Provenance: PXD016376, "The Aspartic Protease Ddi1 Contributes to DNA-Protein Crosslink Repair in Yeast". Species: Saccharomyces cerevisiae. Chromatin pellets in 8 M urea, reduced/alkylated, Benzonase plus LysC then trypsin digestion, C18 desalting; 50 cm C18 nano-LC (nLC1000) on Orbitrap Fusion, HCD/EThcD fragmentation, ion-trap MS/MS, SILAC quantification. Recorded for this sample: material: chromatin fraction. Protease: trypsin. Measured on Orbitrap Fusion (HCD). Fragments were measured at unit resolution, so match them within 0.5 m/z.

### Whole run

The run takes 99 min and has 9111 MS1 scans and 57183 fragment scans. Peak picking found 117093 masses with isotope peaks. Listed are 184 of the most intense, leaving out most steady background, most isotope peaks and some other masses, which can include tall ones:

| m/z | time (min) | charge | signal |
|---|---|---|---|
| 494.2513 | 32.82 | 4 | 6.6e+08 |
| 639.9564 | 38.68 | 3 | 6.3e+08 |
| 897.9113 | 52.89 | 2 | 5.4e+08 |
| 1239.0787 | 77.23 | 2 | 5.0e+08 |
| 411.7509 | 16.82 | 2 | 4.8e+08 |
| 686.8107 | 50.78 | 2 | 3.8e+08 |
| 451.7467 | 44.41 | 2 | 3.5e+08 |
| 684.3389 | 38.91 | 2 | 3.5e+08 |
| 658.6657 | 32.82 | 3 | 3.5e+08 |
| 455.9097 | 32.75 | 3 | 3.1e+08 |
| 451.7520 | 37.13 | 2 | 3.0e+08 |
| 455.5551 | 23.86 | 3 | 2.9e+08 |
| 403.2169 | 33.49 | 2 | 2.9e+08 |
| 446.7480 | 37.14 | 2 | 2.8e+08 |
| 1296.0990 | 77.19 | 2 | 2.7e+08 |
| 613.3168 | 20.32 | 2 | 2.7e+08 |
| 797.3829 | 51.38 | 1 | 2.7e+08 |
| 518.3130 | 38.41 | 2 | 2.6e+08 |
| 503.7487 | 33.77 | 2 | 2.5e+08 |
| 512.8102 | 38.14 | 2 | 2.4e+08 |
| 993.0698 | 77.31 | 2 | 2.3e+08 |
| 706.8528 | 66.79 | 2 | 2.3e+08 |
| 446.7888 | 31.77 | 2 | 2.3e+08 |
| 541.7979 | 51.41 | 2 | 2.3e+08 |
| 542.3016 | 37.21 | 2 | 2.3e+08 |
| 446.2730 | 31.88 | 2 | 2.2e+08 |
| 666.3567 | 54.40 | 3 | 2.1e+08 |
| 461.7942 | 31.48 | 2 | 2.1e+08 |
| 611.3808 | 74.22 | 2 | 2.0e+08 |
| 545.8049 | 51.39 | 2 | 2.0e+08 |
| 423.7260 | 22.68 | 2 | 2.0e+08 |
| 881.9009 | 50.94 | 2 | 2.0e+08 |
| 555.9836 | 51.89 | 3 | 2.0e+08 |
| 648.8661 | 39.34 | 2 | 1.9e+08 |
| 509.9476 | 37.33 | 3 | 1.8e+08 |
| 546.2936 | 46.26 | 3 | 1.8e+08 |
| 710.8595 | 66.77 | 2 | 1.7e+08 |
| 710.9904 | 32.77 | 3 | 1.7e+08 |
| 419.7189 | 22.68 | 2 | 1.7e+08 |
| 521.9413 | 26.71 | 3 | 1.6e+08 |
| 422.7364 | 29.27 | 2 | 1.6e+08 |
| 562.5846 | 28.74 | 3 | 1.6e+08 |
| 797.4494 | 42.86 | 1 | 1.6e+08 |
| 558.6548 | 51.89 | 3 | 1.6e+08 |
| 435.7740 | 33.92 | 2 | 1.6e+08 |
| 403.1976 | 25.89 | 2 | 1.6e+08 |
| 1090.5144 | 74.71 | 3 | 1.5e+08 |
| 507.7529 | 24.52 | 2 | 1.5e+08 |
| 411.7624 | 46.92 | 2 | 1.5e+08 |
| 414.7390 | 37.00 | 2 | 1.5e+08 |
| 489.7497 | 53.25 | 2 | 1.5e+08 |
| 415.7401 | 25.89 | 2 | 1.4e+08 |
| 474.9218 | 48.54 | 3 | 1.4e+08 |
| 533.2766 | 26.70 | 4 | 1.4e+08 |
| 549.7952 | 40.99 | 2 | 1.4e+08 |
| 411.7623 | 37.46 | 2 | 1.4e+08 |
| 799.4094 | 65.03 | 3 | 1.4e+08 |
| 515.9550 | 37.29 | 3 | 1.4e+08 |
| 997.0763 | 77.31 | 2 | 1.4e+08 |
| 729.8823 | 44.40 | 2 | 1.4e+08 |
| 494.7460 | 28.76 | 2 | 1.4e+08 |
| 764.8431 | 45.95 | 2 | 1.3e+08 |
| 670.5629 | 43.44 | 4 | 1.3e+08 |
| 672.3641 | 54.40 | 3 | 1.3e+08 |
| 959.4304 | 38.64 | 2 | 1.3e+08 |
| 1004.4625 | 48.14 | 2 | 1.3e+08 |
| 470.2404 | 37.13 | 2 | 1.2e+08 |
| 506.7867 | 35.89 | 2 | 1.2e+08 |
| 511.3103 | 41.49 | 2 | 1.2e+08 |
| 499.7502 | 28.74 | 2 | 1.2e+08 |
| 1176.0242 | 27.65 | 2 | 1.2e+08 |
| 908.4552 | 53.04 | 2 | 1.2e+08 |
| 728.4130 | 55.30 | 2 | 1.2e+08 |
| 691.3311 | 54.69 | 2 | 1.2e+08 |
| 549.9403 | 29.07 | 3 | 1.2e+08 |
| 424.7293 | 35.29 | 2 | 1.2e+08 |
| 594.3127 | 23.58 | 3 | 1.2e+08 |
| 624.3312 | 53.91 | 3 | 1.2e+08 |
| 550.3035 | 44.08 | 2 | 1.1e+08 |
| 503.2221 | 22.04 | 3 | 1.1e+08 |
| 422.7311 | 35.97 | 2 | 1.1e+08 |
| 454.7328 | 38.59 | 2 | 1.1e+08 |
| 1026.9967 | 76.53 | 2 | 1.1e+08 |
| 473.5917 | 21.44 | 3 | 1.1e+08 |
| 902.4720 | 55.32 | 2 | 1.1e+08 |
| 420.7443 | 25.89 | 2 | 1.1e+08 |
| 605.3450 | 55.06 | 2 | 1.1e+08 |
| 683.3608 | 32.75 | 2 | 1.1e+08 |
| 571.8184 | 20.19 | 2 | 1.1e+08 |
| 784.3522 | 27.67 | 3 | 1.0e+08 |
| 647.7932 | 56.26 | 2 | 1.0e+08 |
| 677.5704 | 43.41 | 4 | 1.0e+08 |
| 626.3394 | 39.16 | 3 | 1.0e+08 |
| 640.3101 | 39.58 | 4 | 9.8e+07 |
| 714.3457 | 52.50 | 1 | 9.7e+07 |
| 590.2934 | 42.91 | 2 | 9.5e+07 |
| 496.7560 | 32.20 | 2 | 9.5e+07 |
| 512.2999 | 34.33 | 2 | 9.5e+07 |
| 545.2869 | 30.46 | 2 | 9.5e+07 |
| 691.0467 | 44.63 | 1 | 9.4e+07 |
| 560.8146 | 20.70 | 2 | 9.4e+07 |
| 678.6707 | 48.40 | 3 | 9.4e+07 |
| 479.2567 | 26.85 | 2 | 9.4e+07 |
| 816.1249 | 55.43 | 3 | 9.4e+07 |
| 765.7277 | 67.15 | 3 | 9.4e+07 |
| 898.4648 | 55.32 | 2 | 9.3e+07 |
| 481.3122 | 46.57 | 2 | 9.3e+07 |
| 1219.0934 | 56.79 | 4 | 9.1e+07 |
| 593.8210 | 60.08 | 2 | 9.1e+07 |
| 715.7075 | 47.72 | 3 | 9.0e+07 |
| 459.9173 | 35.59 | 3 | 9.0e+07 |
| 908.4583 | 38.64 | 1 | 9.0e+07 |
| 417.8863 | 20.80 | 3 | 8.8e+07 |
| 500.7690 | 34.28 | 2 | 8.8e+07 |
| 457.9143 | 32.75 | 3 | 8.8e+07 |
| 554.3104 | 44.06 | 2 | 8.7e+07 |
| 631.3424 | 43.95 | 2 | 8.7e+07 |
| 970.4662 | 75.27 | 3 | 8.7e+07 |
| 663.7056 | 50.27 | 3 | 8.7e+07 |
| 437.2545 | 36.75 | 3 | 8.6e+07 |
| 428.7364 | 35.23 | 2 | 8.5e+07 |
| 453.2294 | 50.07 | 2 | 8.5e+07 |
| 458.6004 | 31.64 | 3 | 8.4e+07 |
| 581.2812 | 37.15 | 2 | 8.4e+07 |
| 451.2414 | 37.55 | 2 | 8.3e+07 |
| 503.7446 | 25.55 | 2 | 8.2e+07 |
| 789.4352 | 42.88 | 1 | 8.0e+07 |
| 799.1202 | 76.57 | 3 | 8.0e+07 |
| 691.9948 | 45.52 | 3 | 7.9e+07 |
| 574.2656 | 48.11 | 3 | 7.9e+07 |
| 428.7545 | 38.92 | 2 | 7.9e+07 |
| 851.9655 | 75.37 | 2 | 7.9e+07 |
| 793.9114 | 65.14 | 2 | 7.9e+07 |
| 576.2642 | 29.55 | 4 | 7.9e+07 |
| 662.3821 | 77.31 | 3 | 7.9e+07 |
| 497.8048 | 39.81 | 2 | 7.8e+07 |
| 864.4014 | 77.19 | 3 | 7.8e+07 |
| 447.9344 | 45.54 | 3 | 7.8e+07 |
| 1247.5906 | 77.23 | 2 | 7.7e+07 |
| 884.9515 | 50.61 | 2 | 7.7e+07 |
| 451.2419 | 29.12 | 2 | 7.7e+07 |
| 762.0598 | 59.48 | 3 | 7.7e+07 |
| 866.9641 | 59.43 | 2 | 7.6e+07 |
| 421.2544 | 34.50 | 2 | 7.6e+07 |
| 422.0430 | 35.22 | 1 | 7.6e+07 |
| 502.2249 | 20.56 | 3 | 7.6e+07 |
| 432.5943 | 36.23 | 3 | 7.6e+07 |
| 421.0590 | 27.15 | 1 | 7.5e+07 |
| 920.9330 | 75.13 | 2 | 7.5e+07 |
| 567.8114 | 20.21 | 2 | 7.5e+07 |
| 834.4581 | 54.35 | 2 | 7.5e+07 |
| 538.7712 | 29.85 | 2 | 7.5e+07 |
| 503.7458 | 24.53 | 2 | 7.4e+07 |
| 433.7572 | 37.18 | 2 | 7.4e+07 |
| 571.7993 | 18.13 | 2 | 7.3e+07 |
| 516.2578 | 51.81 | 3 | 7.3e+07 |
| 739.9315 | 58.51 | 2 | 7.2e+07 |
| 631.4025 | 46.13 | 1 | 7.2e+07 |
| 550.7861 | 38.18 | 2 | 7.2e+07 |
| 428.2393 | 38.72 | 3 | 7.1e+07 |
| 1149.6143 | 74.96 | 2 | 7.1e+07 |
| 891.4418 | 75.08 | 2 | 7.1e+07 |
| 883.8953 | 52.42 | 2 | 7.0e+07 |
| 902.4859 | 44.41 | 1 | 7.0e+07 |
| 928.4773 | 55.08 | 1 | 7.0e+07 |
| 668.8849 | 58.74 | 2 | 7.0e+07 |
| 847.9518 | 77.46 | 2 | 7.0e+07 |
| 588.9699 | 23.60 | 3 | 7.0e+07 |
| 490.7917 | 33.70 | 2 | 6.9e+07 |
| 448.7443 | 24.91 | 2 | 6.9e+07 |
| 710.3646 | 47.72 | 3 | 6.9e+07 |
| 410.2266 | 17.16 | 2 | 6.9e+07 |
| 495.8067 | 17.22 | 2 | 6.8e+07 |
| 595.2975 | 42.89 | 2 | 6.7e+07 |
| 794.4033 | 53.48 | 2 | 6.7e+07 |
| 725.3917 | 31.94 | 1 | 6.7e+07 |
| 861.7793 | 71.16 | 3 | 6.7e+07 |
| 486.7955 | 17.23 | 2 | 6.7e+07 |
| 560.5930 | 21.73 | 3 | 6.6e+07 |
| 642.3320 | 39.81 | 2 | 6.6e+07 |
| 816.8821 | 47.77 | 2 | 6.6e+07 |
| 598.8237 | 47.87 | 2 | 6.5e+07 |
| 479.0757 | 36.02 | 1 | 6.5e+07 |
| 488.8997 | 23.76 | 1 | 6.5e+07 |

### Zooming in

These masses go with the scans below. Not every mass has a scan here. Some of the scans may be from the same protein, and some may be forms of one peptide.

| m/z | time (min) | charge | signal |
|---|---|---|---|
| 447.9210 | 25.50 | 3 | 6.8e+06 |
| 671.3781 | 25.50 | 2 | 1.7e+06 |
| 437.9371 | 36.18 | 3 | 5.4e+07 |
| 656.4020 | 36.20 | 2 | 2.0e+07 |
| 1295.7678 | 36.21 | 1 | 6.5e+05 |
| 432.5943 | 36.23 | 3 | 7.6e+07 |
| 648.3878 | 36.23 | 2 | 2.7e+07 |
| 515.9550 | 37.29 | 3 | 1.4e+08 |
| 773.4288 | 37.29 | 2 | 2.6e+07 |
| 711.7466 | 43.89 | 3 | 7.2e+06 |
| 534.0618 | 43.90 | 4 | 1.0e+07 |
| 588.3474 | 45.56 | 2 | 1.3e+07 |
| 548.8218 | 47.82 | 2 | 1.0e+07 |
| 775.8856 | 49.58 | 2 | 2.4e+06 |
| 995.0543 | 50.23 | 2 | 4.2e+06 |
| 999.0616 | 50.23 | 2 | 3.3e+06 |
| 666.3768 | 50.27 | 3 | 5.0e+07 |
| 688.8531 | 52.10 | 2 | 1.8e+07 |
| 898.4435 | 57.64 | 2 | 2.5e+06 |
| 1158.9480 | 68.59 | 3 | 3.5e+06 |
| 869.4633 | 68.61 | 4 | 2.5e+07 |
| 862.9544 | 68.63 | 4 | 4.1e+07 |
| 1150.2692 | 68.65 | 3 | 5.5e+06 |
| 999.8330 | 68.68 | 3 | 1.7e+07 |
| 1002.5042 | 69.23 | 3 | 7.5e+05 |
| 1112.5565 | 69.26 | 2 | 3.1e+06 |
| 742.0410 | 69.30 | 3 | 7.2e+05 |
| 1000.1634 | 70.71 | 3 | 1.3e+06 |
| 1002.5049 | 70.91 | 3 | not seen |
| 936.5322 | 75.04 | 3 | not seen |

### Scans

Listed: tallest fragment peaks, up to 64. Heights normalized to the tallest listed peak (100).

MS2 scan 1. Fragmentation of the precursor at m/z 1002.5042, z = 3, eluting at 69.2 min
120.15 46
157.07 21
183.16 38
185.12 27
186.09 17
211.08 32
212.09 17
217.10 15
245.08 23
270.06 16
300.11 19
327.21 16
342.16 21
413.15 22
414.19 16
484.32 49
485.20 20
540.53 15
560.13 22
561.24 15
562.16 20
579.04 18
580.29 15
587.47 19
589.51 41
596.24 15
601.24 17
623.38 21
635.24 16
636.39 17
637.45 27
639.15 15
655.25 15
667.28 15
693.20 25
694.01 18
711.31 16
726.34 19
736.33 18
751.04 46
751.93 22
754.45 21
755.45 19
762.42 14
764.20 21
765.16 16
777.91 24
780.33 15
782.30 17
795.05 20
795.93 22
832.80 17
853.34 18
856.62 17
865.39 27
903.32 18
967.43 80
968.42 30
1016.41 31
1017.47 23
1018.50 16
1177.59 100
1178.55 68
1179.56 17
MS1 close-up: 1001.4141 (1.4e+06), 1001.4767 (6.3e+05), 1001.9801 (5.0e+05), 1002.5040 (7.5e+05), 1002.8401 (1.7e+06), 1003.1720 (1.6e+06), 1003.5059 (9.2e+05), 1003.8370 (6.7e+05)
Matches:
1. FDFENHLIGGAAIDATGVPLPDEALEASK[Label:13C(6)15N(2)]: 90%
From: 3-isopropylmalate dehydrogenase (LEU2, P04173)
Peak labels: 120.15 is immonium F, 157.07 is y3^2+, 245.08 is b2-18, 484.32 is y9^2+, 589.51 is y11^2+, 601.24 is b11^2+, 635.24 is b5-18, 667.28 is y13^2+, 751.04 is b14^2+, 853.34 is y8-17, 856.62 is b17-18^2+, 865.39 is b17^2+, 903.32 is b7, 967.43 is y9, 968.42 is y9 isotope, 1016.41 is b8, 1017.47 is b8 isotope, 1177.59 is y11, 1178.55 is y11 isotope

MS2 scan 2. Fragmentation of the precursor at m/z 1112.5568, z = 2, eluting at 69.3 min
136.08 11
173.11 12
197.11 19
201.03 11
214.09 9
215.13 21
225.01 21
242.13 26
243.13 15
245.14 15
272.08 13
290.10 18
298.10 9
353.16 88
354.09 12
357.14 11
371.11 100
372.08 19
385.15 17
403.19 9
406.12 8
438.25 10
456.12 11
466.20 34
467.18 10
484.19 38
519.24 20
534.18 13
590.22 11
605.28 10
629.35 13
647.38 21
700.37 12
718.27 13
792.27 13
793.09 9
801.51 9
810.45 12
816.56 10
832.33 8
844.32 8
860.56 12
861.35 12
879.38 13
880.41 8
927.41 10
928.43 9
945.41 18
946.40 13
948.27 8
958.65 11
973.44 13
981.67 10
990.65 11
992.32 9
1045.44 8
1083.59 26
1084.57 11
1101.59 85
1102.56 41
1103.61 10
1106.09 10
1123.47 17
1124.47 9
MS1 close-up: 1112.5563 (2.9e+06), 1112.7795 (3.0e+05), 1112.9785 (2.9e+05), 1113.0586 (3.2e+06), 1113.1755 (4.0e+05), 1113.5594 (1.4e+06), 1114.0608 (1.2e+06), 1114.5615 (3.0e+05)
Matches:
1. ELQLYANLRPC[Carbamidomethyl]NFASDSLL: 99%
From: 3-isopropylmalate dehydrogenase (LEU2, P04173)
Peak labels: 136.08 is immonium Y, 215.13 is a2, 225.01 is b2-18, 245.14 is y2, 353.16 is b3-18, 371.11 is b3, 372.08 is b3 isotope, 466.20 is b4-18, 484.19 is b4, 534.18 is y5, 605.28 is y6, 629.35 is b5-18, 647.38 is b5, 700.37 is b6-18, 718.27 is b6, 832.33 is b7, 927.41 is b8-18, 945.41 is b8, 946.40 is b8 isotope, 1083.59 is b9-18, 1101.59 is b9, 1102.56 is b9 isotope, 1123.47 is y10, 1124.47 is y10 isotope

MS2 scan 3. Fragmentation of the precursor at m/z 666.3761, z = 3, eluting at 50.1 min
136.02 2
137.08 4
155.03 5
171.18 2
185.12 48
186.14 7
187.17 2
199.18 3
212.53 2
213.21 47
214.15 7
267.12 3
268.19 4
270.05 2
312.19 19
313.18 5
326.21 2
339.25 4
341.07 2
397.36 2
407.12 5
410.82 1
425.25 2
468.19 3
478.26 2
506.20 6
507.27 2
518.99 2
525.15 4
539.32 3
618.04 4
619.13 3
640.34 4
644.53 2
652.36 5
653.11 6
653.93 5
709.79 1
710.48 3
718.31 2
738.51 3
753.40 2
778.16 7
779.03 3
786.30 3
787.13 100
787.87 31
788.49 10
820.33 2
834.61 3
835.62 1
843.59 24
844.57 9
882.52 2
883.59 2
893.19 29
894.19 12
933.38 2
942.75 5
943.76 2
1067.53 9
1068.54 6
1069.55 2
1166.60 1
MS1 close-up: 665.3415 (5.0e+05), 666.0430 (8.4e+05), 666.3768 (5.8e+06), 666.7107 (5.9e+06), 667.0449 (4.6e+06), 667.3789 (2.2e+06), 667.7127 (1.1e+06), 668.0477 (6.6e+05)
Matches:
1. IVVLPGDHVGQEITAEAIK[Label:13C(6)15N(2)]: 99%
From: 3-isopropylmalate dehydrogenase (LEU2, P04173)
Peak labels: 137.08 is y1-18, 155.03 is y1, 185.12 is a2, 213.21 is b2, 268.19 is y2, 312.19 is b3, 339.25 is y3, 425.25 is b4, 468.19 is y4, 539.32 is y5, 640.34 is y6, 652.36 is y12^2+, 738.51 is y14^2+, 753.40 is y7, 787.13 is y15^2+, 843.59 is y16^2+, 882.52 is y8, 883.59 is y8 isotope, 893.19 is y17^2+, 942.75 is y18^2+, 1067.53 is y10, 1068.54 is y10 isotope, 1166.60 is y11

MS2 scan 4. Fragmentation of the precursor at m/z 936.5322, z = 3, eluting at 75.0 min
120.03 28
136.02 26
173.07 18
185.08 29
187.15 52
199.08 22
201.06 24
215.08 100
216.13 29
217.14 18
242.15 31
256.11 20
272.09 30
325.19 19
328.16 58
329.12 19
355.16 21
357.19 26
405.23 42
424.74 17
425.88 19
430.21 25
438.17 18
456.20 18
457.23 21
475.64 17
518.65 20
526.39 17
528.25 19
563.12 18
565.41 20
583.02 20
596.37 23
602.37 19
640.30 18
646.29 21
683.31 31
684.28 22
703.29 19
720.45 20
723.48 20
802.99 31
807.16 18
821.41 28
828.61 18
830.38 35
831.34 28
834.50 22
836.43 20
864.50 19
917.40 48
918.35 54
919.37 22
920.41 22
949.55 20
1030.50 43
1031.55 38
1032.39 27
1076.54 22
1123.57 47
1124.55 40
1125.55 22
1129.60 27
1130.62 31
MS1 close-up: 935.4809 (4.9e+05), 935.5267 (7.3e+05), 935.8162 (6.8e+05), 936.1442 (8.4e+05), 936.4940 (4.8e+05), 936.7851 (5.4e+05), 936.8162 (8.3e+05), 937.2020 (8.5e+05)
Matches: not identified

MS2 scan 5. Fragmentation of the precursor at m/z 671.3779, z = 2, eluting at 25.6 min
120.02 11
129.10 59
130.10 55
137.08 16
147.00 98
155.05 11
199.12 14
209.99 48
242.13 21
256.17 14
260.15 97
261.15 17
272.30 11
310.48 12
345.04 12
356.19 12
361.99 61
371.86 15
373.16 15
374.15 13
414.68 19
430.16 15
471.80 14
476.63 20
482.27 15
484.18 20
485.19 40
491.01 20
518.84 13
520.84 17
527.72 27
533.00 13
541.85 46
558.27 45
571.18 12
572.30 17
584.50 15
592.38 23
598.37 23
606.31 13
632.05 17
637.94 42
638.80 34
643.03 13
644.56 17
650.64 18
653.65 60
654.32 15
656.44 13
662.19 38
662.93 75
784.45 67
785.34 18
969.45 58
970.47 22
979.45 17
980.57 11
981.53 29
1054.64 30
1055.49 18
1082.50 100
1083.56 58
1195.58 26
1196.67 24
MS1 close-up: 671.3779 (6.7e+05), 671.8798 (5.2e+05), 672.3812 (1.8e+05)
Matches:
1. GTGSVRPEQGLLK: 99%
From: 3-isopropylmalate dehydrogenase (LEU2, P04173)
Peak labels: 129.10 is y1-18, 147.00 is y1, 242.13 is y2-18, 260.15 is y2, 356.19 is y3-17, 373.16 is y3, 430.16 is y4, 485.19 is b10^2+, 541.85 is b11^2+, 558.27 is b6 or y5, 592.38 is y11^2+, 598.37 is b12^2+, 643.03 is y12^2+, 662.19 is p-18^2+, 784.45 is y7, 785.34 is y7 isotope, 969.45 is b10, 970.47 is b10 isotope, 1082.50 is b11, 1083.56 is b11 isotope, 1195.58 is b12, 1196.67 is b12 isotope

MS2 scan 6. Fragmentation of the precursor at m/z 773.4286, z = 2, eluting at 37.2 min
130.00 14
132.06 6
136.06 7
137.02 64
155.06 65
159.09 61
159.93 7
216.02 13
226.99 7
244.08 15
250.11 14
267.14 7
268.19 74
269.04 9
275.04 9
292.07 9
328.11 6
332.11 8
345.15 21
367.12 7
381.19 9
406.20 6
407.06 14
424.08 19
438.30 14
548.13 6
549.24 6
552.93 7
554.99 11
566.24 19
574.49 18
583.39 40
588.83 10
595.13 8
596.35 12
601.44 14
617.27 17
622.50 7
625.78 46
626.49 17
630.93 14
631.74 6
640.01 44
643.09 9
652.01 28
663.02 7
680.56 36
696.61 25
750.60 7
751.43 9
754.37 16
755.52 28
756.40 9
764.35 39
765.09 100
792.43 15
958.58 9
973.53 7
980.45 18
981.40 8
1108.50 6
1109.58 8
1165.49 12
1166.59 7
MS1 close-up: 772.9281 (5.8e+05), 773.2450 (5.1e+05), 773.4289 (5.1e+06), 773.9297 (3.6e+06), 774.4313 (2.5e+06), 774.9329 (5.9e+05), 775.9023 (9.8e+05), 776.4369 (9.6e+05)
Matches:
1. WGTGSVR[Label:13C(6)15N(4)]PEQGLLK[Label:13C(6)15N(2)]: 99%
From: 3-isopropylmalate dehydrogenase (LEU2, P04173)
Peak labels: 137.02 is y1-18, 155.06 is y1, 216.02 is a2, 244.08 is b2, 250.11 is y2-18, 268.19 is y2, 328.11 is b3-17, 345.15 is b3, 381.19 is y3, 438.30 is y4, 554.99 is b10^2+, 566.24 is y5, 583.39 is b11^2+, 601.44 is y11^2+, 640.01 is b12^2+, 652.01 is y12^2+, 680.56 is y13^2+, 754.37 is b7, 764.35 is p-18^2+, 792.43 is y7, 958.58 is y8, 980.45 is b9, 981.40 is b9 isotope, 1108.50 is b10, 1165.49 is b11, 1166.59 is b11 isotope

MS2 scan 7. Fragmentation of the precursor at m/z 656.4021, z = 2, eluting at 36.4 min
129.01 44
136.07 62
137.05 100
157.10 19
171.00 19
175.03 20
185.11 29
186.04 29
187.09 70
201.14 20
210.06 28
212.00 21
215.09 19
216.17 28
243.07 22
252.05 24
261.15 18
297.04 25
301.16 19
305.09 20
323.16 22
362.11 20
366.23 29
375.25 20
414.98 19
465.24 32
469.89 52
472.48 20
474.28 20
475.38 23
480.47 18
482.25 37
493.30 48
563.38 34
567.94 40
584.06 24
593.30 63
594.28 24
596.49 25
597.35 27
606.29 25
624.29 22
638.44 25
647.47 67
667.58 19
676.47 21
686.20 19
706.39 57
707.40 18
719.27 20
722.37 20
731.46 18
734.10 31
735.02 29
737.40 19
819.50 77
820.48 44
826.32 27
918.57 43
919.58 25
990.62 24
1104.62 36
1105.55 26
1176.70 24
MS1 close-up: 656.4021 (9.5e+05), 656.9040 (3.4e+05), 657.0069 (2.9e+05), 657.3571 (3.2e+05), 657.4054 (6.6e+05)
Matches:
1. K[Label:13C(6)15N(2)]ADAVLLGAVGGPK[Label:13C(6)15N(2)]: 99%
From: 3-isopropylmalate dehydrogenase (LEU2, P04173)
Peak labels: 137.05 is y1-18, 252.05 is y2, 305.09 is b3-18, 323.16 is b3, 366.23 is y4, 465.24 is y5, 493.30 is b5, 593.30 is y7, 594.28 is y7 isotope, 606.29 is b6, 647.47 is p-18^2+, 706.39 is y8, 707.40 is y8 isotope, 819.50 is y9, 820.48 is y9 isotope, 918.57 is y10, 919.58 is y10 isotope, 1104.62 is y12, 1105.55 is y12 isotope

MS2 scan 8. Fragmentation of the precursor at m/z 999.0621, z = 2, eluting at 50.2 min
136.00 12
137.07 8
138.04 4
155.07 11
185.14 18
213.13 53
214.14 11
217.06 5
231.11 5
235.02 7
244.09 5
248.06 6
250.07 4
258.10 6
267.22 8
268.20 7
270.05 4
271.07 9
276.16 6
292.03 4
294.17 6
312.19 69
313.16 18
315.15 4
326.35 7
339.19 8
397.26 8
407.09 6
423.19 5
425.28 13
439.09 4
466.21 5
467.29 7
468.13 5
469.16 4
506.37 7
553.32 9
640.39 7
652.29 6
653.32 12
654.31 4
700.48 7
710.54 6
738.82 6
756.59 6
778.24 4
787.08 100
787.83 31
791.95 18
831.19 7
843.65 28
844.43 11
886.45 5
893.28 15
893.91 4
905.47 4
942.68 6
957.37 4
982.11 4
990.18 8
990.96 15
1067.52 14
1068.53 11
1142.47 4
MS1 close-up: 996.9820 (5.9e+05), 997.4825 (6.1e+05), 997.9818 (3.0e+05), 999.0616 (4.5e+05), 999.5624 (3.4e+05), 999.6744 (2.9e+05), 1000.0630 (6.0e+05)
The same neutral mass as scan 3, at another charge and at about the same time. The peaks in common include that scan's y2, y3, y6, y10, y12^2+, y15^2+, y16^2+ and y17^2+.
Matches:
1. IVVLPGDHVGQEITAEAIK[Label:13C(6)15N(2)]: 99%
From: 3-isopropylmalate dehydrogenase (LEU2, P04173)
Peak labels: 155.07 is y1, 185.14 is a2, 213.13 is b2, 250.07 is y2-18, 268.20 is y2, 294.17 is b3-18, 312.19 is b3, 339.19 is y3, 397.26 is a4, 425.28 is b4, 640.39 is y6, 652.29 is y12^2+, 787.08 is y15^2+, 843.65 is y16^2+, 893.28 is y17^2+, 990.18 is p-18^2+, 990.96 is p-17^2+, 1067.52 is y10, 1068.53 is y10 isotope

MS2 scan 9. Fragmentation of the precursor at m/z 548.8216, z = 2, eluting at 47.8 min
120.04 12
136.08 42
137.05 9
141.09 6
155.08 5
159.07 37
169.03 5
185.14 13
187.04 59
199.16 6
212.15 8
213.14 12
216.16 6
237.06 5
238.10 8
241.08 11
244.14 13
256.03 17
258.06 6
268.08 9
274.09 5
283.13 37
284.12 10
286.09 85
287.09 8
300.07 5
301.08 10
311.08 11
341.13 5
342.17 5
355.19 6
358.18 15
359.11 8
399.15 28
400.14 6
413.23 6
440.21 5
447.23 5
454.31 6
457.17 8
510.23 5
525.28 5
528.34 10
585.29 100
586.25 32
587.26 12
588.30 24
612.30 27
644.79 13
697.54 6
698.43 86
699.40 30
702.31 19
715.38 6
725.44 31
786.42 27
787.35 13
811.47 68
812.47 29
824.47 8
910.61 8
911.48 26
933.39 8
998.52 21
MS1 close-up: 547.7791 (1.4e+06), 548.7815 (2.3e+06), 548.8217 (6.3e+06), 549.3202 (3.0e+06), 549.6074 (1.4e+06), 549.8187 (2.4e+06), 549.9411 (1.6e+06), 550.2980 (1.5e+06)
Matches:
1. DAVLLGAVGGPK: 99%
From: 3-isopropylmalate dehydrogenase (LEU2, P04173)
Peak labels: 159.07 is a2, 169.03 is b2-18, 187.04 is b2, 244.14 is y2, 258.06 is a3, 268.08 is b3-18, 283.13 is y3-18, 286.09 is b3, 301.08 is y3, 341.13 is y4-17, 358.18 is y4, 399.15 is b4, 400.14 is b4 isotope, 440.21 is y5-17, 457.17 is y5, 510.23 is y6-18, 528.34 is y6, 585.29 is y7, 586.25 is y7 isotope, 612.30 is a7, 698.43 is y8, 699.40 is y8 isotope, 811.47 is y9, 812.47 is y9 isotope, 910.61 is y10

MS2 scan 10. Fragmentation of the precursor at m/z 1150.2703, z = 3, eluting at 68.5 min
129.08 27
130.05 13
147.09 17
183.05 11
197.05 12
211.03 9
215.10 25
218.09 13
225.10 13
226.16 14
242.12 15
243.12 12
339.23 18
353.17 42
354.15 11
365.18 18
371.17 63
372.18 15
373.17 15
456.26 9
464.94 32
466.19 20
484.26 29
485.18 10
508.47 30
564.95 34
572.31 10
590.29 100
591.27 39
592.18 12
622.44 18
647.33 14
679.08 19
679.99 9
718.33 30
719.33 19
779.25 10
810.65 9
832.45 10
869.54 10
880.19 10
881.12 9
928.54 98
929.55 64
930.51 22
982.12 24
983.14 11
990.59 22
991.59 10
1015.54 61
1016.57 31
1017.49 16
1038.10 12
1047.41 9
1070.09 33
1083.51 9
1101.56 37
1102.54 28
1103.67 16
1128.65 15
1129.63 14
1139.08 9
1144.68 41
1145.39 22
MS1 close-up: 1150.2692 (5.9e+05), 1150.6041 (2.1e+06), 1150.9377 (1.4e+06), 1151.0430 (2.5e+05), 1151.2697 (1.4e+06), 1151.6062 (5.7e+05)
Relative to scan 2, this peptide measures about 1224.69 Da heavier. Shared peaks include that scan's b3, b4, b5, b7 and b9.
Matches:
1. ELQLYANLRPC[Carbamidomethyl]NFASDSLLDLSPIKPQFAK: 99%
From: 3-isopropylmalate dehydrogenase (LEU2, P04173)
Peak labels: 129.08 is y1-18, 147.09 is y1, 183.05 is y3^2+, 215.10 is a2, 218.09 is y2, 225.10 is b2-18, 353.17 is b3-18, 365.18 is y3, 371.17 is b3, 372.18 is b3 isotope, 456.26 is a4, 464.94 is y8^2+, 484.26 is b4, 485.18 is b4 isotope, 508.47 is y9^2+, 564.95 is y10^2+, 572.31 is y5-18, 590.29 is y5, 591.27 is y5 isotope, 622.44 is y11^2+, 647.33 is b5, 679.08 is y12^2+, 718.33 is b6 or y6, 810.65 is b13^2+, 832.45 is b7, 880.19 is y16^2+, 928.54 is y8, 929.55 is y8 isotope, 990.59 is b17^2+, 1015.54 is y9, 1016.57 is y9 isotope, 1083.51 is b9-18, 1101.56 is b9, 1102.54 is b9 isotope, 1128.65 is y10

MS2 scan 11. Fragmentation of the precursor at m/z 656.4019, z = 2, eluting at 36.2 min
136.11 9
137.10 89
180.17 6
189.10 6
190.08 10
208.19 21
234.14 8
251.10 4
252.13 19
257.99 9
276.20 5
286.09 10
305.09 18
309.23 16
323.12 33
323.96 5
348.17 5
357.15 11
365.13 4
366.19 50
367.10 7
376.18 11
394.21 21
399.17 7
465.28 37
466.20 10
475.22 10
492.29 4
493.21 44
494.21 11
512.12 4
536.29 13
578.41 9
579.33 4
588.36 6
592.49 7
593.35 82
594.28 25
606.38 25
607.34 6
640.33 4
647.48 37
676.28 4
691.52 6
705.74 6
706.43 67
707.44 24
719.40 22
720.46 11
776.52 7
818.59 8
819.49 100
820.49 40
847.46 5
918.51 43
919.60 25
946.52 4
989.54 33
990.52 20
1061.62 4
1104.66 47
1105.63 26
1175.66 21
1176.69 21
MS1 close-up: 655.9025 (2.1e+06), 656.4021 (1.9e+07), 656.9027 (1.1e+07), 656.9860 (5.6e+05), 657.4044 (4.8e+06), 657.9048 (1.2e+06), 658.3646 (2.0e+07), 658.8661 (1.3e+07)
The same precursor as scan 7 and at about the same time. The peaks in common include scan 7's y2, y4, y5, y7, y8, y9, y10 and y12.
Matches:
1. K[Label:13C(6)15N(2)]ADAVLLGAVGGPK[Label:13C(6)15N(2)]: 99%
From: 3-isopropylmalate dehydrogenase (LEU2, P04173)
Peak labels: 137.10 is y1-18, 180.17 is a2, 190.08 is b2-18, 208.19 is b2, 234.14 is y2-18, 252.13 is y2, 305.09 is b3-18, 309.23 is y3, 323.12 is b3, 348.17 is y4-18, 366.19 is y4, 367.10 is y4 isotope, 376.18 is b4-18, 394.21 is b4, 465.28 is y5, 466.20 is y5 isotope, 475.22 is b5-18, 493.21 is b5, 494.21 is b5 isotope, 536.29 is y6, 578.41 is a6, 593.35 is y7, 594.28 is y7 isotope, 606.38 is b6, 607.34 is b6 isotope, 647.48 is p-18^2+, 691.52 is a7, 706.43 is y8, 707.44 is y8 isotope, 719.40 is b7, 720.46 is b7 isotope, 776.52 is b8, 819.49 is y9, 820.49 is y9 isotope, 847.46 is b9, 918.51 is y10, 919.60 is y10 isotope, 946.52 is b10, 989.54 is y11, 990.52 is y11 isotope, 1104.66 is y12, 1105.63 is y12 isotope, 1175.66 is y13

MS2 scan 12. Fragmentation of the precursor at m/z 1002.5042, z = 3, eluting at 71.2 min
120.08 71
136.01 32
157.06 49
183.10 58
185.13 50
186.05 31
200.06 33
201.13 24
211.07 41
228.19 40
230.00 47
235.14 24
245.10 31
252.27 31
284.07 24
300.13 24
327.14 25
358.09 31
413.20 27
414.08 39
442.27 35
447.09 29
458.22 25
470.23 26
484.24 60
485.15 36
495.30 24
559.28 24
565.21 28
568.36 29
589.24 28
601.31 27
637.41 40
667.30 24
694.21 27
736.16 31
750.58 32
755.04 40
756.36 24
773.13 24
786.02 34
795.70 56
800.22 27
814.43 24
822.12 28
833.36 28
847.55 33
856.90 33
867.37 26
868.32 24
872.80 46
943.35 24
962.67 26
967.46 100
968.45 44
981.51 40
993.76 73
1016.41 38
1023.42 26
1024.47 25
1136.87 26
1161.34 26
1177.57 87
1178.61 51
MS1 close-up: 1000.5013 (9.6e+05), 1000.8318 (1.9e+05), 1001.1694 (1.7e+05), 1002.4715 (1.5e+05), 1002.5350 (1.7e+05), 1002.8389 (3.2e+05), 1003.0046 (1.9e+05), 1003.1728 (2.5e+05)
The same precursor as scan 1, but 2 min later. The peaks in common include scan 1's b8, b11^2+, y3^2+, y9, y9^2+, y11, y11^2+ and y13^2+.
Matches:
1. FDFENHLIGGAAIDATGVPLPDEALEASK[Label:13C(6)15N(2)]: 90%
From: 3-isopropylmalate dehydrogenase (LEU2, P04173)
Peak labels: 120.08 is immonium F, 157.06 is y3^2+, 235.14 is a2, 327.14 is b5^2+, 442.27 is y4, 484.24 is y9^2+, 589.24 is y11^2+, 601.31 is b11^2+, 667.30 is y13^2+, 867.37 is y17^2+, 967.46 is y9, 968.45 is y9 isotope, 1016.41 is b8, 1177.57 is y11, 1178.61 is y11 isotope

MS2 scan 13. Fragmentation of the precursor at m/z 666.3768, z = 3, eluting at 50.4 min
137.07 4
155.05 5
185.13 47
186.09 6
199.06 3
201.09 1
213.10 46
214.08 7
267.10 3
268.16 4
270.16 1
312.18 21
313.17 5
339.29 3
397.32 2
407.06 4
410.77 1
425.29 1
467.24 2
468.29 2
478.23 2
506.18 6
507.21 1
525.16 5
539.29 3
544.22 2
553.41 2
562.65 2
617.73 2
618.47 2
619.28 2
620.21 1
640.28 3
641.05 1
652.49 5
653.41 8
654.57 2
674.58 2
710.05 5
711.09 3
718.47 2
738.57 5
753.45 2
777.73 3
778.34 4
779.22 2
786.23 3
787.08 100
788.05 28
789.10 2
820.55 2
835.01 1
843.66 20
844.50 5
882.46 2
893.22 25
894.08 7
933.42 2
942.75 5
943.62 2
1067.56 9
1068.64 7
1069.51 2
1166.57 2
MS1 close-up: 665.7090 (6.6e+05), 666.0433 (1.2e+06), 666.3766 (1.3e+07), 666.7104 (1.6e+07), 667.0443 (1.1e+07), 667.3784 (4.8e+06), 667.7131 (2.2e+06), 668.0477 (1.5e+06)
Same neutral mass as scan 8, at another charge and at about the same time. Shared peaks include that scan's y2, y3, y6, y10, y12^2+, y15^2+, y16^2+ and y17^2+.
Matches:
1. IVVLPGDHVGQEITAEAIK[Label:13C(6)15N(2)]: 99%
From: 3-isopropylmalate dehydrogenase (LEU2, P04173)
Peak labels: 137.07 is y1-18, 155.05 is y1, 185.13 is a2, 213.10 is b2, 268.16 is y2, 312.18 is b3, 339.29 is y3, 425.29 is b4, 468.29 is y4, 539.29 is y5, 640.28 is y6, 652.49 is y12^2+, 710.05 is y13^2+, 738.57 is y14^2+, 753.45 is y7, 787.08 is y15^2+, 843.66 is y16^2+, 882.46 is y8, 893.22 is y17^2+, 933.42 is y18-18^2+, 942.75 is y18^2+, 1067.56 is y10, 1068.64 is y10 isotope, 1166.57 is y11

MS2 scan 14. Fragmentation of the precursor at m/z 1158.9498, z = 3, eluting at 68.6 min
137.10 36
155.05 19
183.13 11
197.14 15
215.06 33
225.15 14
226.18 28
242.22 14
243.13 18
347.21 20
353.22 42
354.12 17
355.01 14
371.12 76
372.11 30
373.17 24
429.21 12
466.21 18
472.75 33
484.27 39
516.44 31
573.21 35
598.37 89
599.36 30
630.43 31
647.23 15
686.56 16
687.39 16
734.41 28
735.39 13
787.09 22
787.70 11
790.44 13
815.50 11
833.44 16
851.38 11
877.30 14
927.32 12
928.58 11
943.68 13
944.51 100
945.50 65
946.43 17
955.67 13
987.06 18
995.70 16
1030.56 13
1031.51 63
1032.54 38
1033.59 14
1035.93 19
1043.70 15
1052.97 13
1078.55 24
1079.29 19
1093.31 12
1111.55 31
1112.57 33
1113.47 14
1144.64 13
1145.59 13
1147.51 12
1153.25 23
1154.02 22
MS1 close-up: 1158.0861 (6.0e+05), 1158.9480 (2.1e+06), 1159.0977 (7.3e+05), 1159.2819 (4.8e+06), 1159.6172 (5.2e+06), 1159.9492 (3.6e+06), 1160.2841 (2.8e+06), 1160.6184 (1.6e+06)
Against scan 10, this peptide measures about 26.04 Da heavier. Shared peaks include that scan's b3, b4 and b5.
Matches:
1. ELQLYANLR[Label:13C(6)15N(4)]PC[Carbamidomethyl]NFASDSLLDLSPIK[Label:13C(6)15N(2)]PQFAK[Label:13C(6)15N(2)]: 99%
From: 3-isopropylmalate dehydrogenase (LEU2, P04173)
Peak labels: 137.10 is y1-18, 155.05 is y1, 215.06 is a2, 225.15 is b2-18, 226.18 is y2, 243.13 is b2, 371.12 is b3, 373.17 is y3, 466.21 is b4-18, 472.75 is y8^2+, 484.27 is b4, 516.44 is y9^2+, 598.37 is y5, 599.36 is y5 isotope, 630.43 is y11^2+, 647.23 is b5, 734.41 is y6, 735.39 is y6 isotope, 787.09 is y14^2+, 815.50 is b13^2+, 944.51 is y8, 995.70 is b17^2+, 1031.51 is y9, 1032.54 is y9 isotope, 1111.55 is b9, 1144.64 is y10

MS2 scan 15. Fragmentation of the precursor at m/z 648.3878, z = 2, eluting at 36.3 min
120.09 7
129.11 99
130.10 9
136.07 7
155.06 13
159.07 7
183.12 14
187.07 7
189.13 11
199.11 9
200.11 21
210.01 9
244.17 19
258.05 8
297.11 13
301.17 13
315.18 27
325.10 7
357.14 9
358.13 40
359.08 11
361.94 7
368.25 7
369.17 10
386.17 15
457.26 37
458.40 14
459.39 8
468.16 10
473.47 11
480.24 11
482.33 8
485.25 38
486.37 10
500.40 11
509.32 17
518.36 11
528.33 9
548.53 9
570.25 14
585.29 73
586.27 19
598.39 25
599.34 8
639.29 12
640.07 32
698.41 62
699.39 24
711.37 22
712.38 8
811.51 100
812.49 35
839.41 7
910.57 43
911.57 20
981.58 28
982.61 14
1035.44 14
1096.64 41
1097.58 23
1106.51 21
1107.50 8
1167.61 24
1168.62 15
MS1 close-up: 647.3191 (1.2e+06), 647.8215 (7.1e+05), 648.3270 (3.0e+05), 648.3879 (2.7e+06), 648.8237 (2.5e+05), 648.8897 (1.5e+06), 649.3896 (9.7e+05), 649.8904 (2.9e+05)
Relative to scan 9, this peptide measures about 199.13 Da heavier. Shared peaks include that scan's y3, y4, y5, y6, y7, y8, y9 and y10. Shifted by that mass: that scan's b2 to 386.17 (b4 here), b3 to 485.25 (b5 here), b4 to 598.39 (b6 here).
Matches:
1. KADAVLLGAVGGPK: 99%
From: 3-isopropylmalate dehydrogenase (LEU2, P04173)
Peak labels: 129.11 is y1-18, 183.12 is b2-17, 200.11 is b2, 244.17 is y2, 297.11 is b3-18, 301.17 is y3, 315.18 is b3, 358.13 is y4, 359.08 is y4 isotope, 368.25 is b4-18, 369.17 is b4-17, 386.17 is b4, 457.26 is y5, 458.40 is y5 isotope, 468.16 is b5-17, 485.25 is b5, 486.37 is b5 isotope, 528.33 is y6, 570.25 is a6, 585.29 is y7, 586.27 is y7 isotope, 598.39 is b6, 599.34 is b6 isotope, 639.29 is p-18^2+, 698.41 is y8, 699.39 is y8 isotope, 711.37 is b7, 712.38 is b7 isotope, 811.51 is y9, 812.49 is y9 isotope, 839.41 is b9, 910.57 is y10, 911.57 is y10 isotope, 981.58 is y11, 982.61 is y11 isotope, 1096.64 is y12, 1097.58 is y12 isotope, 1167.61 is y13, 1168.62 is y13 isotope

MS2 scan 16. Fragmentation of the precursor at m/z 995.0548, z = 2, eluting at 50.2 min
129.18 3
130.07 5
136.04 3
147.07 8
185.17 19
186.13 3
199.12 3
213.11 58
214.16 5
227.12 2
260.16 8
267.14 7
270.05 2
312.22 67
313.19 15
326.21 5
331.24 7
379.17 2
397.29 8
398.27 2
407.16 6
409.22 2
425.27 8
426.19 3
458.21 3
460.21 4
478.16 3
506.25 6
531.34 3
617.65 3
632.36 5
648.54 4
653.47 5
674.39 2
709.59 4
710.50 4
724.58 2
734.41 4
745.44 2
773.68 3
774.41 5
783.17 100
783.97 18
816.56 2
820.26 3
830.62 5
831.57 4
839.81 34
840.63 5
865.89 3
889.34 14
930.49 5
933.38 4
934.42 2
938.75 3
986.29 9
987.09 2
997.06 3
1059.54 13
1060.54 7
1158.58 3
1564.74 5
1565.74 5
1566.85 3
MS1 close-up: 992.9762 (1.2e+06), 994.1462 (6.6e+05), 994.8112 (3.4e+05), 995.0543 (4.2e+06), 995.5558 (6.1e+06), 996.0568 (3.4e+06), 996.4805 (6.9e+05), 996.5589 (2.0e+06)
Compared with scan 3, this peptide measures about 8.01 Da lighter. The peaks in common include scan 3's b2, b3 and b4. Shifted by that mass: scan 3's y1 to 147.07, y2 to 260.16, y3 to 331.24, y4 to 460.21, y5 to 531.34.
Matches:
1. IVVLPGDHVGQEITAEAIK: 99%
From: 3-isopropylmalate dehydrogenase (LEU2, P04173)
Peak labels: 130.07 is y1-17, 147.07 is y1, 185.17 is a2, 213.11 is b2, 260.16 is y2, 312.22 is b3, 331.24 is y3, 397.29 is a4, 425.27 is b4, 426.19 is b4 isotope, 460.21 is y4, 531.34 is y5, 632.36 is y6, 734.41 is y14^2+, 745.44 is y7, 783.17 is y15^2+, 839.81 is y16^2+, 889.34 is y17^2+, 930.49 is b9, 986.29 is p-18^2+, 1059.54 is y10, 1060.54 is y10 isotope, 1158.58 is y11, 1564.74 is y15, 1565.74 is y15 isotope

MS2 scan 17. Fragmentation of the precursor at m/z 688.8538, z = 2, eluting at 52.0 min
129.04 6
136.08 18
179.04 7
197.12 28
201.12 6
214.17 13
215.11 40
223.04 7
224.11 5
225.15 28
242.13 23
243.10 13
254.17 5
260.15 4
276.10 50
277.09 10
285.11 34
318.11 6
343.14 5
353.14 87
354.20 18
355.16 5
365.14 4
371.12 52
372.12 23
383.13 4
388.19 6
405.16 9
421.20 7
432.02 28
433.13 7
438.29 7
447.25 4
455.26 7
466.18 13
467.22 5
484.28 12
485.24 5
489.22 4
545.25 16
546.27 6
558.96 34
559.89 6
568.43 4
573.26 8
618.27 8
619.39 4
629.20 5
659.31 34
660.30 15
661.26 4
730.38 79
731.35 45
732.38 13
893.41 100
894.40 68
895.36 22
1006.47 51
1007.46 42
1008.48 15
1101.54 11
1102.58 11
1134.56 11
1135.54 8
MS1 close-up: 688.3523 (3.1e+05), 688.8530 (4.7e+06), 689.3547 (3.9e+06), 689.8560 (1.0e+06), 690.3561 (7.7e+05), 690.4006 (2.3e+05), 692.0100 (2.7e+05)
Relative to scan 2, this peptide measures about 847.41 Da lighter. The peaks in common include scan 2's b3, b4 and b9. Shifted by that mass: scan 2's y10 to 276.10 (y2 here).
Matches:
1. ELQLYANLRPC[Carbamidomethyl]: 99%
From: 3-isopropylmalate dehydrogenase (LEU2, P04173)
Peak labels: 136.08 is immonium Y, 179.04 is y1, 215.11 is a2, 225.15 is b2-18, 243.10 is b2, 276.10 is y2, 343.14 is a3, 353.14 is b3-18, 371.12 is b3, 432.02 is y3, 433.13 is y3 isotope, 447.25 is y7^2+, 466.18 is b4-18, 484.28 is b4, 485.24 is b4 isotope, 545.25 is y4, 546.27 is y4 isotope, 629.20 is b5-18, 659.31 is y5, 660.30 is y5 isotope, 730.38 is y6, 731.35 is y6 isotope, 893.41 is y7, 894.40 is y7 isotope, 1006.47 is y8, 1101.54 is b9, 1134.56 is y9, 1135.54 is y9 isotope

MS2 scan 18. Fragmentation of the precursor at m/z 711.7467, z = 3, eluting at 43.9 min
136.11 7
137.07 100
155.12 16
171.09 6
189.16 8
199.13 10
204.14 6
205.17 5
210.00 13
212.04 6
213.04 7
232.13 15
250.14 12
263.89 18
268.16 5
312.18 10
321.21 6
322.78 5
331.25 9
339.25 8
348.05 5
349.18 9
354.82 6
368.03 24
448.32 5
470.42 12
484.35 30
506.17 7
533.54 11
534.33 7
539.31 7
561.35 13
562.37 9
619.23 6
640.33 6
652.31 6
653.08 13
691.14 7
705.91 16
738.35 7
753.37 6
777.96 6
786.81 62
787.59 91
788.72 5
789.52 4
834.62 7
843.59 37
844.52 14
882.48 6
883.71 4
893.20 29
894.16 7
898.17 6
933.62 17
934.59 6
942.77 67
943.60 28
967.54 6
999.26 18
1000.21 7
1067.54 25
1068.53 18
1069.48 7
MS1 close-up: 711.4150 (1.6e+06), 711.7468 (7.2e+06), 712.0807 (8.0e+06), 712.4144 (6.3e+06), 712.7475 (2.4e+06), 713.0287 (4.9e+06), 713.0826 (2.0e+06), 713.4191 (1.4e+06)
Compared with scan 8, the neutral mass is about 136.11 Da heavier. The peaks in common include that scan's y1, y2, y3, y10, y12^2+, y15^2+, y16^2+ and y17^2+. Moved by the same mass: that scan's b2 to 349.18 (b3 here), b3 to 448.32 (b4 here), b4 to 561.35 (b5 here).
Matches:
1. K[Label:13C(6)15N(2)]IVVLPGDHVGQEITAEAIK[Label:13C(6)15N(2)]: 99%
From: 3-isopropylmalate dehydrogenase (LEU2, P04173)
Peak labels: 137.07 is y1-18, 155.12 is y1, 232.13 is b2-18, 250.14 is b2, 268.16 is y2, 331.25 is b3-18, 339.25 is y3, 349.18 is b3, 448.32 is b4, 484.35 is b9^2+, 539.31 is y5, 561.35 is b5, 652.31 is y12^2+, 691.14 is b13^2+, 705.91 is p-18^3+, 753.37 is y7, 786.81 is y15^2+, 843.59 is y16^2+, 882.48 is y8, 893.20 is y17^2+, 898.17 is b17^2+, 933.62 is b18^2+ or y18-18^2+, 942.77 is y18^2+, 967.54 is b9, 999.26 is y19^2+, 1067.54 is y10, 1068.53 is y10 isotope

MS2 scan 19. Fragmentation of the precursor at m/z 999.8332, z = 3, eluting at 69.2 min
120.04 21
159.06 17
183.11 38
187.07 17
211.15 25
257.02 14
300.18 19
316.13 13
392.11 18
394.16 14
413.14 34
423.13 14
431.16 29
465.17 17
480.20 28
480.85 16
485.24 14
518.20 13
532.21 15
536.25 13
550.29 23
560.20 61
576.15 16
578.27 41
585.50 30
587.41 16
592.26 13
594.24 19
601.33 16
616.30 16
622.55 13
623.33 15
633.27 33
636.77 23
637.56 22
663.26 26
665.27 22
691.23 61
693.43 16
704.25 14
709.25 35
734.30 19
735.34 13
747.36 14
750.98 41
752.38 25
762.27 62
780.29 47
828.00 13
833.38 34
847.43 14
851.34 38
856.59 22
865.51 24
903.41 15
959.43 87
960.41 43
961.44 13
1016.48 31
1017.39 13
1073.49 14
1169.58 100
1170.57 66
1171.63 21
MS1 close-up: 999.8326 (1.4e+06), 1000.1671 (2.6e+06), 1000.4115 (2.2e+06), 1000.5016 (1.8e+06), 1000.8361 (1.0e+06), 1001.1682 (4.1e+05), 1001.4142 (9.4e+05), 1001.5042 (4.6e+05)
Against scan 1, this peptide measures about 8.01 Da lighter. Shared peaks include scan 1's b7, b8, b14^2+ and b17^2+. Moved by the same mass, divided by the ion's charge: that scan's y9 to 959.43, y9^2+ to 480.20, y11 to 1169.58, y11^2+ to 585.50.
Matches:
1. FDFENHLIGGAAIDATGVPLPDEALEASK: 90%
From: 3-isopropylmalate dehydrogenase (LEU2, P04173)
Peak labels: 120.04 is immonium F, 392.11 is b3-18, 480.20 is y9^2+, 585.50 is y11^2+, 601.33 is b11^2+ or y6-17, 636.77 is b12^2+, 693.43 is b13^2+, 747.36 is y7, 750.98 is b14^2+, 828.00 is b16-18^2+, 856.59 is b17-18^2+, 865.51 is b17^2+, 903.41 is b7, 959.43 is y9, 960.41 is y9 isotope, 1016.48 is b8, 1017.39 is b8 isotope, 1073.49 is b9, 1169.58 is y11, 1170.57 is y11 isotope

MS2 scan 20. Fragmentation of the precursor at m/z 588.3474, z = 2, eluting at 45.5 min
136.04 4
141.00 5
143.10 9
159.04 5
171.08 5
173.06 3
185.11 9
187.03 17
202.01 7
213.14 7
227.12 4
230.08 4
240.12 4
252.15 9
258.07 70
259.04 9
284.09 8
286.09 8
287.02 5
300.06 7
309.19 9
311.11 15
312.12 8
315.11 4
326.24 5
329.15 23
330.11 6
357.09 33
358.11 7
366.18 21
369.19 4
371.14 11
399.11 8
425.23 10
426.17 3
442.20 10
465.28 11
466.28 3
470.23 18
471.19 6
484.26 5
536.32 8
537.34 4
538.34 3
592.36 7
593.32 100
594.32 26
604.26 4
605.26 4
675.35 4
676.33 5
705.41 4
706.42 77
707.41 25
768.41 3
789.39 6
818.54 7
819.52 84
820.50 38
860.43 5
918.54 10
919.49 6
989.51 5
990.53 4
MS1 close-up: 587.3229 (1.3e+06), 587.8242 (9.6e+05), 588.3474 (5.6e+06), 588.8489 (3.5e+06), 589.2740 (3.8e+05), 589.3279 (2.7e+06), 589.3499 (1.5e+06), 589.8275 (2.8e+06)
Relative to scan 11, the neutral mass is about 136.11 Da lighter. The peaks in common include scan 11's y4, y5, y6, y7, y8, y9, y10 and y11. Moved by the same mass: that scan's b3 to 187.03 (b2 here), b4 to 258.07 (b3 here), b5 to 357.09 (b4 here), b6 to 470.23 (b5 here).
Matches:
1. ADAVLLGAVGGPK[Label:13C(6)15N(2)]: 99%
From: 3-isopropylmalate dehydrogenase (LEU2, P04173)
Peak labels: 159.04 is a2, 187.03 is b2, 230.08 is a3, 240.12 is b3-18, 252.15 is y2, 258.07 is b3, 309.19 is y3, 329.15 is a4, 357.09 is b4, 358.11 is b4 isotope, 366.18 is y4, 442.20 is a5, 465.28 is y5, 466.28 is y5 isotope, 470.23 is b5, 471.19 is b5 isotope, 536.32 is y6, 537.34 is y6 isotope, 593.32 is y7, 594.32 is y7 isotope, 706.42 is y8, 707.41 is y8 isotope, 819.52 is y9, 820.50 is y9 isotope, 918.54 is y10, 919.49 is y10 isotope, 989.51 is y11, 990.53 is y11 isotope

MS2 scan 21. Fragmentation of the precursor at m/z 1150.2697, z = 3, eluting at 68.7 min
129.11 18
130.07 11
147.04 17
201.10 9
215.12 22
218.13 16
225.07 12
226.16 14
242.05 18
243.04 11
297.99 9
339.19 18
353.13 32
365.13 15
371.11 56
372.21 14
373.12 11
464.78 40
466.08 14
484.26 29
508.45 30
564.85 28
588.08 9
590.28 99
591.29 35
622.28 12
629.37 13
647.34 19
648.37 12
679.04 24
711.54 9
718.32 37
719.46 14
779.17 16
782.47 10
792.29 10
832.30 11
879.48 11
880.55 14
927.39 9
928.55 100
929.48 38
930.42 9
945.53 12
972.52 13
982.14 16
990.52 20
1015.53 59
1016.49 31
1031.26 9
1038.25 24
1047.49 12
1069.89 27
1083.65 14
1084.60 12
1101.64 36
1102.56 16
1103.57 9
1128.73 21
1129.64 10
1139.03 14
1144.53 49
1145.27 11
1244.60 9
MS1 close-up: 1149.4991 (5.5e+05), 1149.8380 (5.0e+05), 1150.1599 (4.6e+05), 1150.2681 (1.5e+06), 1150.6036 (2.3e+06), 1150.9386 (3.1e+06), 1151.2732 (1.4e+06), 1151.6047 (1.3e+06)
The same precursor as scan 10 and at about the same time. Recurring here: that scan's y8, y8^2+, y9, y9^2+, y10, y10^2+, y11^2+ and y12^2+.
Matches:
1. ELQLYANLRPC[Carbamidomethyl]NFASDSLLDLSPIKPQFAK: 99%
From: 3-isopropylmalate dehydrogenase (LEU2, P04173)
Peak labels: 129.11 is y1-18, 147.04 is y1, 201.10 is y2-17, 215.12 is a2, 218.13 is y2, 225.07 is b2-18, 353.13 is b3-18, 365.13 is y3, 371.11 is b3, 372.21 is b3 isotope, 464.78 is y8^2+, 484.26 is b4, 508.45 is y9^2+, 564.85 is y10^2+, 590.28 is y5, 591.29 is y5 isotope, 622.28 is y11^2+, 629.37 is b5-18, 647.34 is b5, 679.04 is y12^2+, 718.32 is b6 or y6, 779.17 is y14^2+, 832.30 is b7, 927.39 is b8-18, 928.55 is y8, 929.48 is y8 isotope, 945.53 is b8, 990.52 is b17^2+, 1015.53 is y9, 1016.49 is y9 isotope, 1047.49 is b18^2+, 1083.65 is b9-18, 1084.60 is b9-18 isotope, 1101.64 is b9 or b29^3+, 1128.73 is y10, 1129.64 is y10 isotope, 1144.53 is p-18^3+

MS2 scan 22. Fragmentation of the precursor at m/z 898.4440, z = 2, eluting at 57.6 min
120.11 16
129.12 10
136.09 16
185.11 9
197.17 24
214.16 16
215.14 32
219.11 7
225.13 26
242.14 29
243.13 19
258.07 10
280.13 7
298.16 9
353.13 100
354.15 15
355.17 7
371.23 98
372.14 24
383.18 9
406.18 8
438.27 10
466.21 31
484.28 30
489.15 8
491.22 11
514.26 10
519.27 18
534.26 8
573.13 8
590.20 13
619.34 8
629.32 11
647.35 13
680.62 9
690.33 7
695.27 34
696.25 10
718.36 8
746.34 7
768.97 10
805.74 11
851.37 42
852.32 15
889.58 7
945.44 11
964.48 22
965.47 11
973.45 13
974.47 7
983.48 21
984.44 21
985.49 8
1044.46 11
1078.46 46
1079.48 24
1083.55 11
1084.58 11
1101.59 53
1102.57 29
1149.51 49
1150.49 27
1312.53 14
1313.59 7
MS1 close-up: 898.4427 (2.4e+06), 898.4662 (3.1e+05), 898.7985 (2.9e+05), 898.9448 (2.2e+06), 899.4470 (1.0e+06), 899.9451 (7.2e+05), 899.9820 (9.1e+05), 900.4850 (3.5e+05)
Against scan 17, this peptide measures about 419.18 Da heavier. The peaks in common include scan 17's b2, b3, b4 and b9. Shifted by that mass: that scan's y2 to 695.27 (y6 here), y3 to 851.37 (y7 here), y4 to 964.48 (y8 here), y5 to 1078.46 (y9 here), y6 to 1149.51 (y10 here).
Matches:
1. ELQLYANLRPC[Carbamidomethyl]NFAS: 99%
From: 3-isopropylmalate dehydrogenase (LEU2, P04173)
Peak labels: 120.11 is immonium F, 136.09 is immonium Y, 215.14 is a2, 225.13 is b2-18, 243.13 is b2, 353.13 is b3-18, 371.23 is b3, 372.14 is b3 isotope, 438.27 is y4, 466.21 is b4-18, 484.28 is b4, 619.34 is a5, 629.32 is b5-18, 647.35 is b5, 690.33 is a6, 695.27 is y6, 696.25 is y6 isotope, 718.36 is b6, 851.37 is y7, 852.32 is y7 isotope, 889.58 is p-18^2+, 945.44 is b8, 964.48 is y8, 965.47 is y8 isotope, 1078.46 is y9, 1079.48 is y9 isotope, 1083.55 is b9-18, 1084.58 is b9-17, 1101.59 is b9, 1102.57 is b9 isotope, 1149.51 is y10, 1150.49 is y10 isotope, 1312.53 is y11, 1313.59 is y11 isotope

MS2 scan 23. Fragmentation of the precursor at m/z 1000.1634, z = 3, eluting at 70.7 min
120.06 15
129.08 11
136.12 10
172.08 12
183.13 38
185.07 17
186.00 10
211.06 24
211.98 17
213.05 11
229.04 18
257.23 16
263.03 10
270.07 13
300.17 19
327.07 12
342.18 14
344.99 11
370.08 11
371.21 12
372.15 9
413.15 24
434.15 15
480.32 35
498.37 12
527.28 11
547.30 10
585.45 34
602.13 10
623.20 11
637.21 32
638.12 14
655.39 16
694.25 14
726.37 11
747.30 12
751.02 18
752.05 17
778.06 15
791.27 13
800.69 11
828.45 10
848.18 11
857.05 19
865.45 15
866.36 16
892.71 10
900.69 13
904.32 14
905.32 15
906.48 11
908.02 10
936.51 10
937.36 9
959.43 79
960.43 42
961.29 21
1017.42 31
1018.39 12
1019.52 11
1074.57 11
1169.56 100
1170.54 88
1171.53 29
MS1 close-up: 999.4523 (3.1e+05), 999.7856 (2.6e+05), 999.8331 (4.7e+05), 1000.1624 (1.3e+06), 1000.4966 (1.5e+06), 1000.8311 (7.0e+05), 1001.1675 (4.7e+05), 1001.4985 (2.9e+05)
Relative to scan 19, this peptide measures about 0.99 Da heavier. Recurring here: scan 19's y7, y9, y9^2+, y11 and y11^2+.
Matches:
1. FDFEN[Deamidated]HLIGGAAIDATGVPLPDEALEASK: 90%
From: 3-isopropylmalate dehydrogenase (LEU2, P04173)
Peak labels: 120.06 is immonium F, 129.08 is y1-18, 263.03 is b2, 434.15 is y4, 480.32 is y9^2+, 547.30 is y5, 585.45 is y11^2+, 637.21 is b12^2+ or b5-17, 747.30 is y7, 778.06 is b15-18^2+, 791.27 is b6, 828.45 is b16-18^2+, 857.05 is b17-18^2+, 866.36 is b17^2+, 904.32 is b7, 959.43 is y9, 960.43 is y9 isotope, 1017.42 is b8, 1018.39 is b8 isotope, 1074.57 is b9, 1169.56 is y11, 1170.54 is y11 isotope

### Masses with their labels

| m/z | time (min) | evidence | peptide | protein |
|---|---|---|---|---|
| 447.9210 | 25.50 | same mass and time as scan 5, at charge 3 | GTGSVRPEQGLLK | LEU2 |
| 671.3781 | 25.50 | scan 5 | GTGSVRPEQGLLK | LEU2 |
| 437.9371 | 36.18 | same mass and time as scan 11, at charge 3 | K[Label:13C(6)15N(2)]ADAVLLGAVGGPK[Label:13C(6)15N(2)] | LEU2 |
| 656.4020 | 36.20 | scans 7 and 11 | K[Label:13C(6)15N(2)]ADAVLLGAVGGPK[Label:13C(6)15N(2)] | LEU2 |
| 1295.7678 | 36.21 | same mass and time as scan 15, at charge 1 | KADAVLLGAVGGPK | LEU2 |
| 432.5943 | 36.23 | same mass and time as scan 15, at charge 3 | KADAVLLGAVGGPK | LEU2 |
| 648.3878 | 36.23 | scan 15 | KADAVLLGAVGGPK | LEU2 |
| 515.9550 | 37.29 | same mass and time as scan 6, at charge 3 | WGTGSVR[Label:13C(6)15N(4)]PEQGLLK[Label:13C(6)15N(2)] | LEU2 |
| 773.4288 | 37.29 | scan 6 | WGTGSVR[Label:13C(6)15N(4)]PEQGLLK[Label:13C(6)15N(2)] | LEU2 |
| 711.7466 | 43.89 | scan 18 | K[Label:13C(6)15N(2)]IVVLPGDHVGQEITAEAIK[Label:13C(6)15N(2)] | LEU2 |
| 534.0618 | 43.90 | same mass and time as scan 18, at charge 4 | K[Label:13C(6)15N(2)]IVVLPGDHVGQEITAEAIK[Label:13C(6)15N(2)] | LEU2 |
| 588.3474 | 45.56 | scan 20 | ADAVLLGAVGGPK[Label:13C(6)15N(2)] | LEU2 |
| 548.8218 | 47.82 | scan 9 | DAVLLGAVGGPK | LEU2 |
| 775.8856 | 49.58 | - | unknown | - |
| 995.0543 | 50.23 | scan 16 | IVVLPGDHVGQEITAEAIK | LEU2 |
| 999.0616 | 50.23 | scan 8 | IVVLPGDHVGQEITAEAIK[Label:13C(6)15N(2)] | LEU2 |
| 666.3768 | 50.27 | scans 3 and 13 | IVVLPGDHVGQEITAEAIK[Label:13C(6)15N(2)] | LEU2 |
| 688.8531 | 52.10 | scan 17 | ELQLYANLRPC[Carbamidomethyl] | LEU2 |
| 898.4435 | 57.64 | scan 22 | ELQLYANLRPC[Carbamidomethyl]NFAS | LEU2 |
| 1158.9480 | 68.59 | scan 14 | ELQLYANLR[Label:13C(6)15N(4)]PC[Carbamidomethyl]NFASDSLLDLSPIK[Label:13C(6)15N(2)]PQFAK[Label:13C(6)15N(2)] | LEU2 |
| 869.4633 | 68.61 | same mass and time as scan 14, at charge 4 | ELQLYANLR[Label:13C(6)15N(4)]PC[Carbamidomethyl]NFASDSLLDLSPIK[Label:13C(6)15N(2)]PQFAK[Label:13C(6)15N(2)] | LEU2 |
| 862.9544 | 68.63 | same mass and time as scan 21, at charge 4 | ELQLYANLRPC[Carbamidomethyl]NFASDSLLDLSPIKPQFAK | LEU2 |
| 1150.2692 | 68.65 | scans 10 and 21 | ELQLYANLRPC[Carbamidomethyl]NFASDSLLDLSPIKPQFAK | LEU2 |
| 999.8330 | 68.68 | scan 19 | FDFENHLIGGAAIDATGVPLPDEALEASK | LEU2 |
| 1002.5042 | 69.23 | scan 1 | FDFENHLIGGAAIDATGVPLPDEALEASK[Label:13C(6)15N(2)] | LEU2 |
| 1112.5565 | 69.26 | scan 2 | ELQLYANLRPC[Carbamidomethyl]NFASDSLL | LEU2 |
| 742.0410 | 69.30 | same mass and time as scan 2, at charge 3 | ELQLYANLRPC[Carbamidomethyl]NFASDSLL | LEU2 |
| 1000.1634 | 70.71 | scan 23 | FDFEN[Deamidated]HLIGGAAIDATGVPLPDEALEASK | LEU2 |
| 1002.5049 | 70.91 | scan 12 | FDFENHLIGGAAIDATGVPLPDEALEASK[Label:13C(6)15N(2)] | LEU2 |
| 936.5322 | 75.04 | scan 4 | unknown | - |

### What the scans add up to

- Scans 1, 2, 3, 5, 6, 7, 8, 9, 10, 11, 12, 13, 14, 15, 16, 17, 18, 19, 20, 21, 22 and 23: 12 peptides of 3-isopropylmalate dehydrogenase (LEU2, P04173). These scans cover residues 6-25, 39-95 and 99-128 of its 364 residues.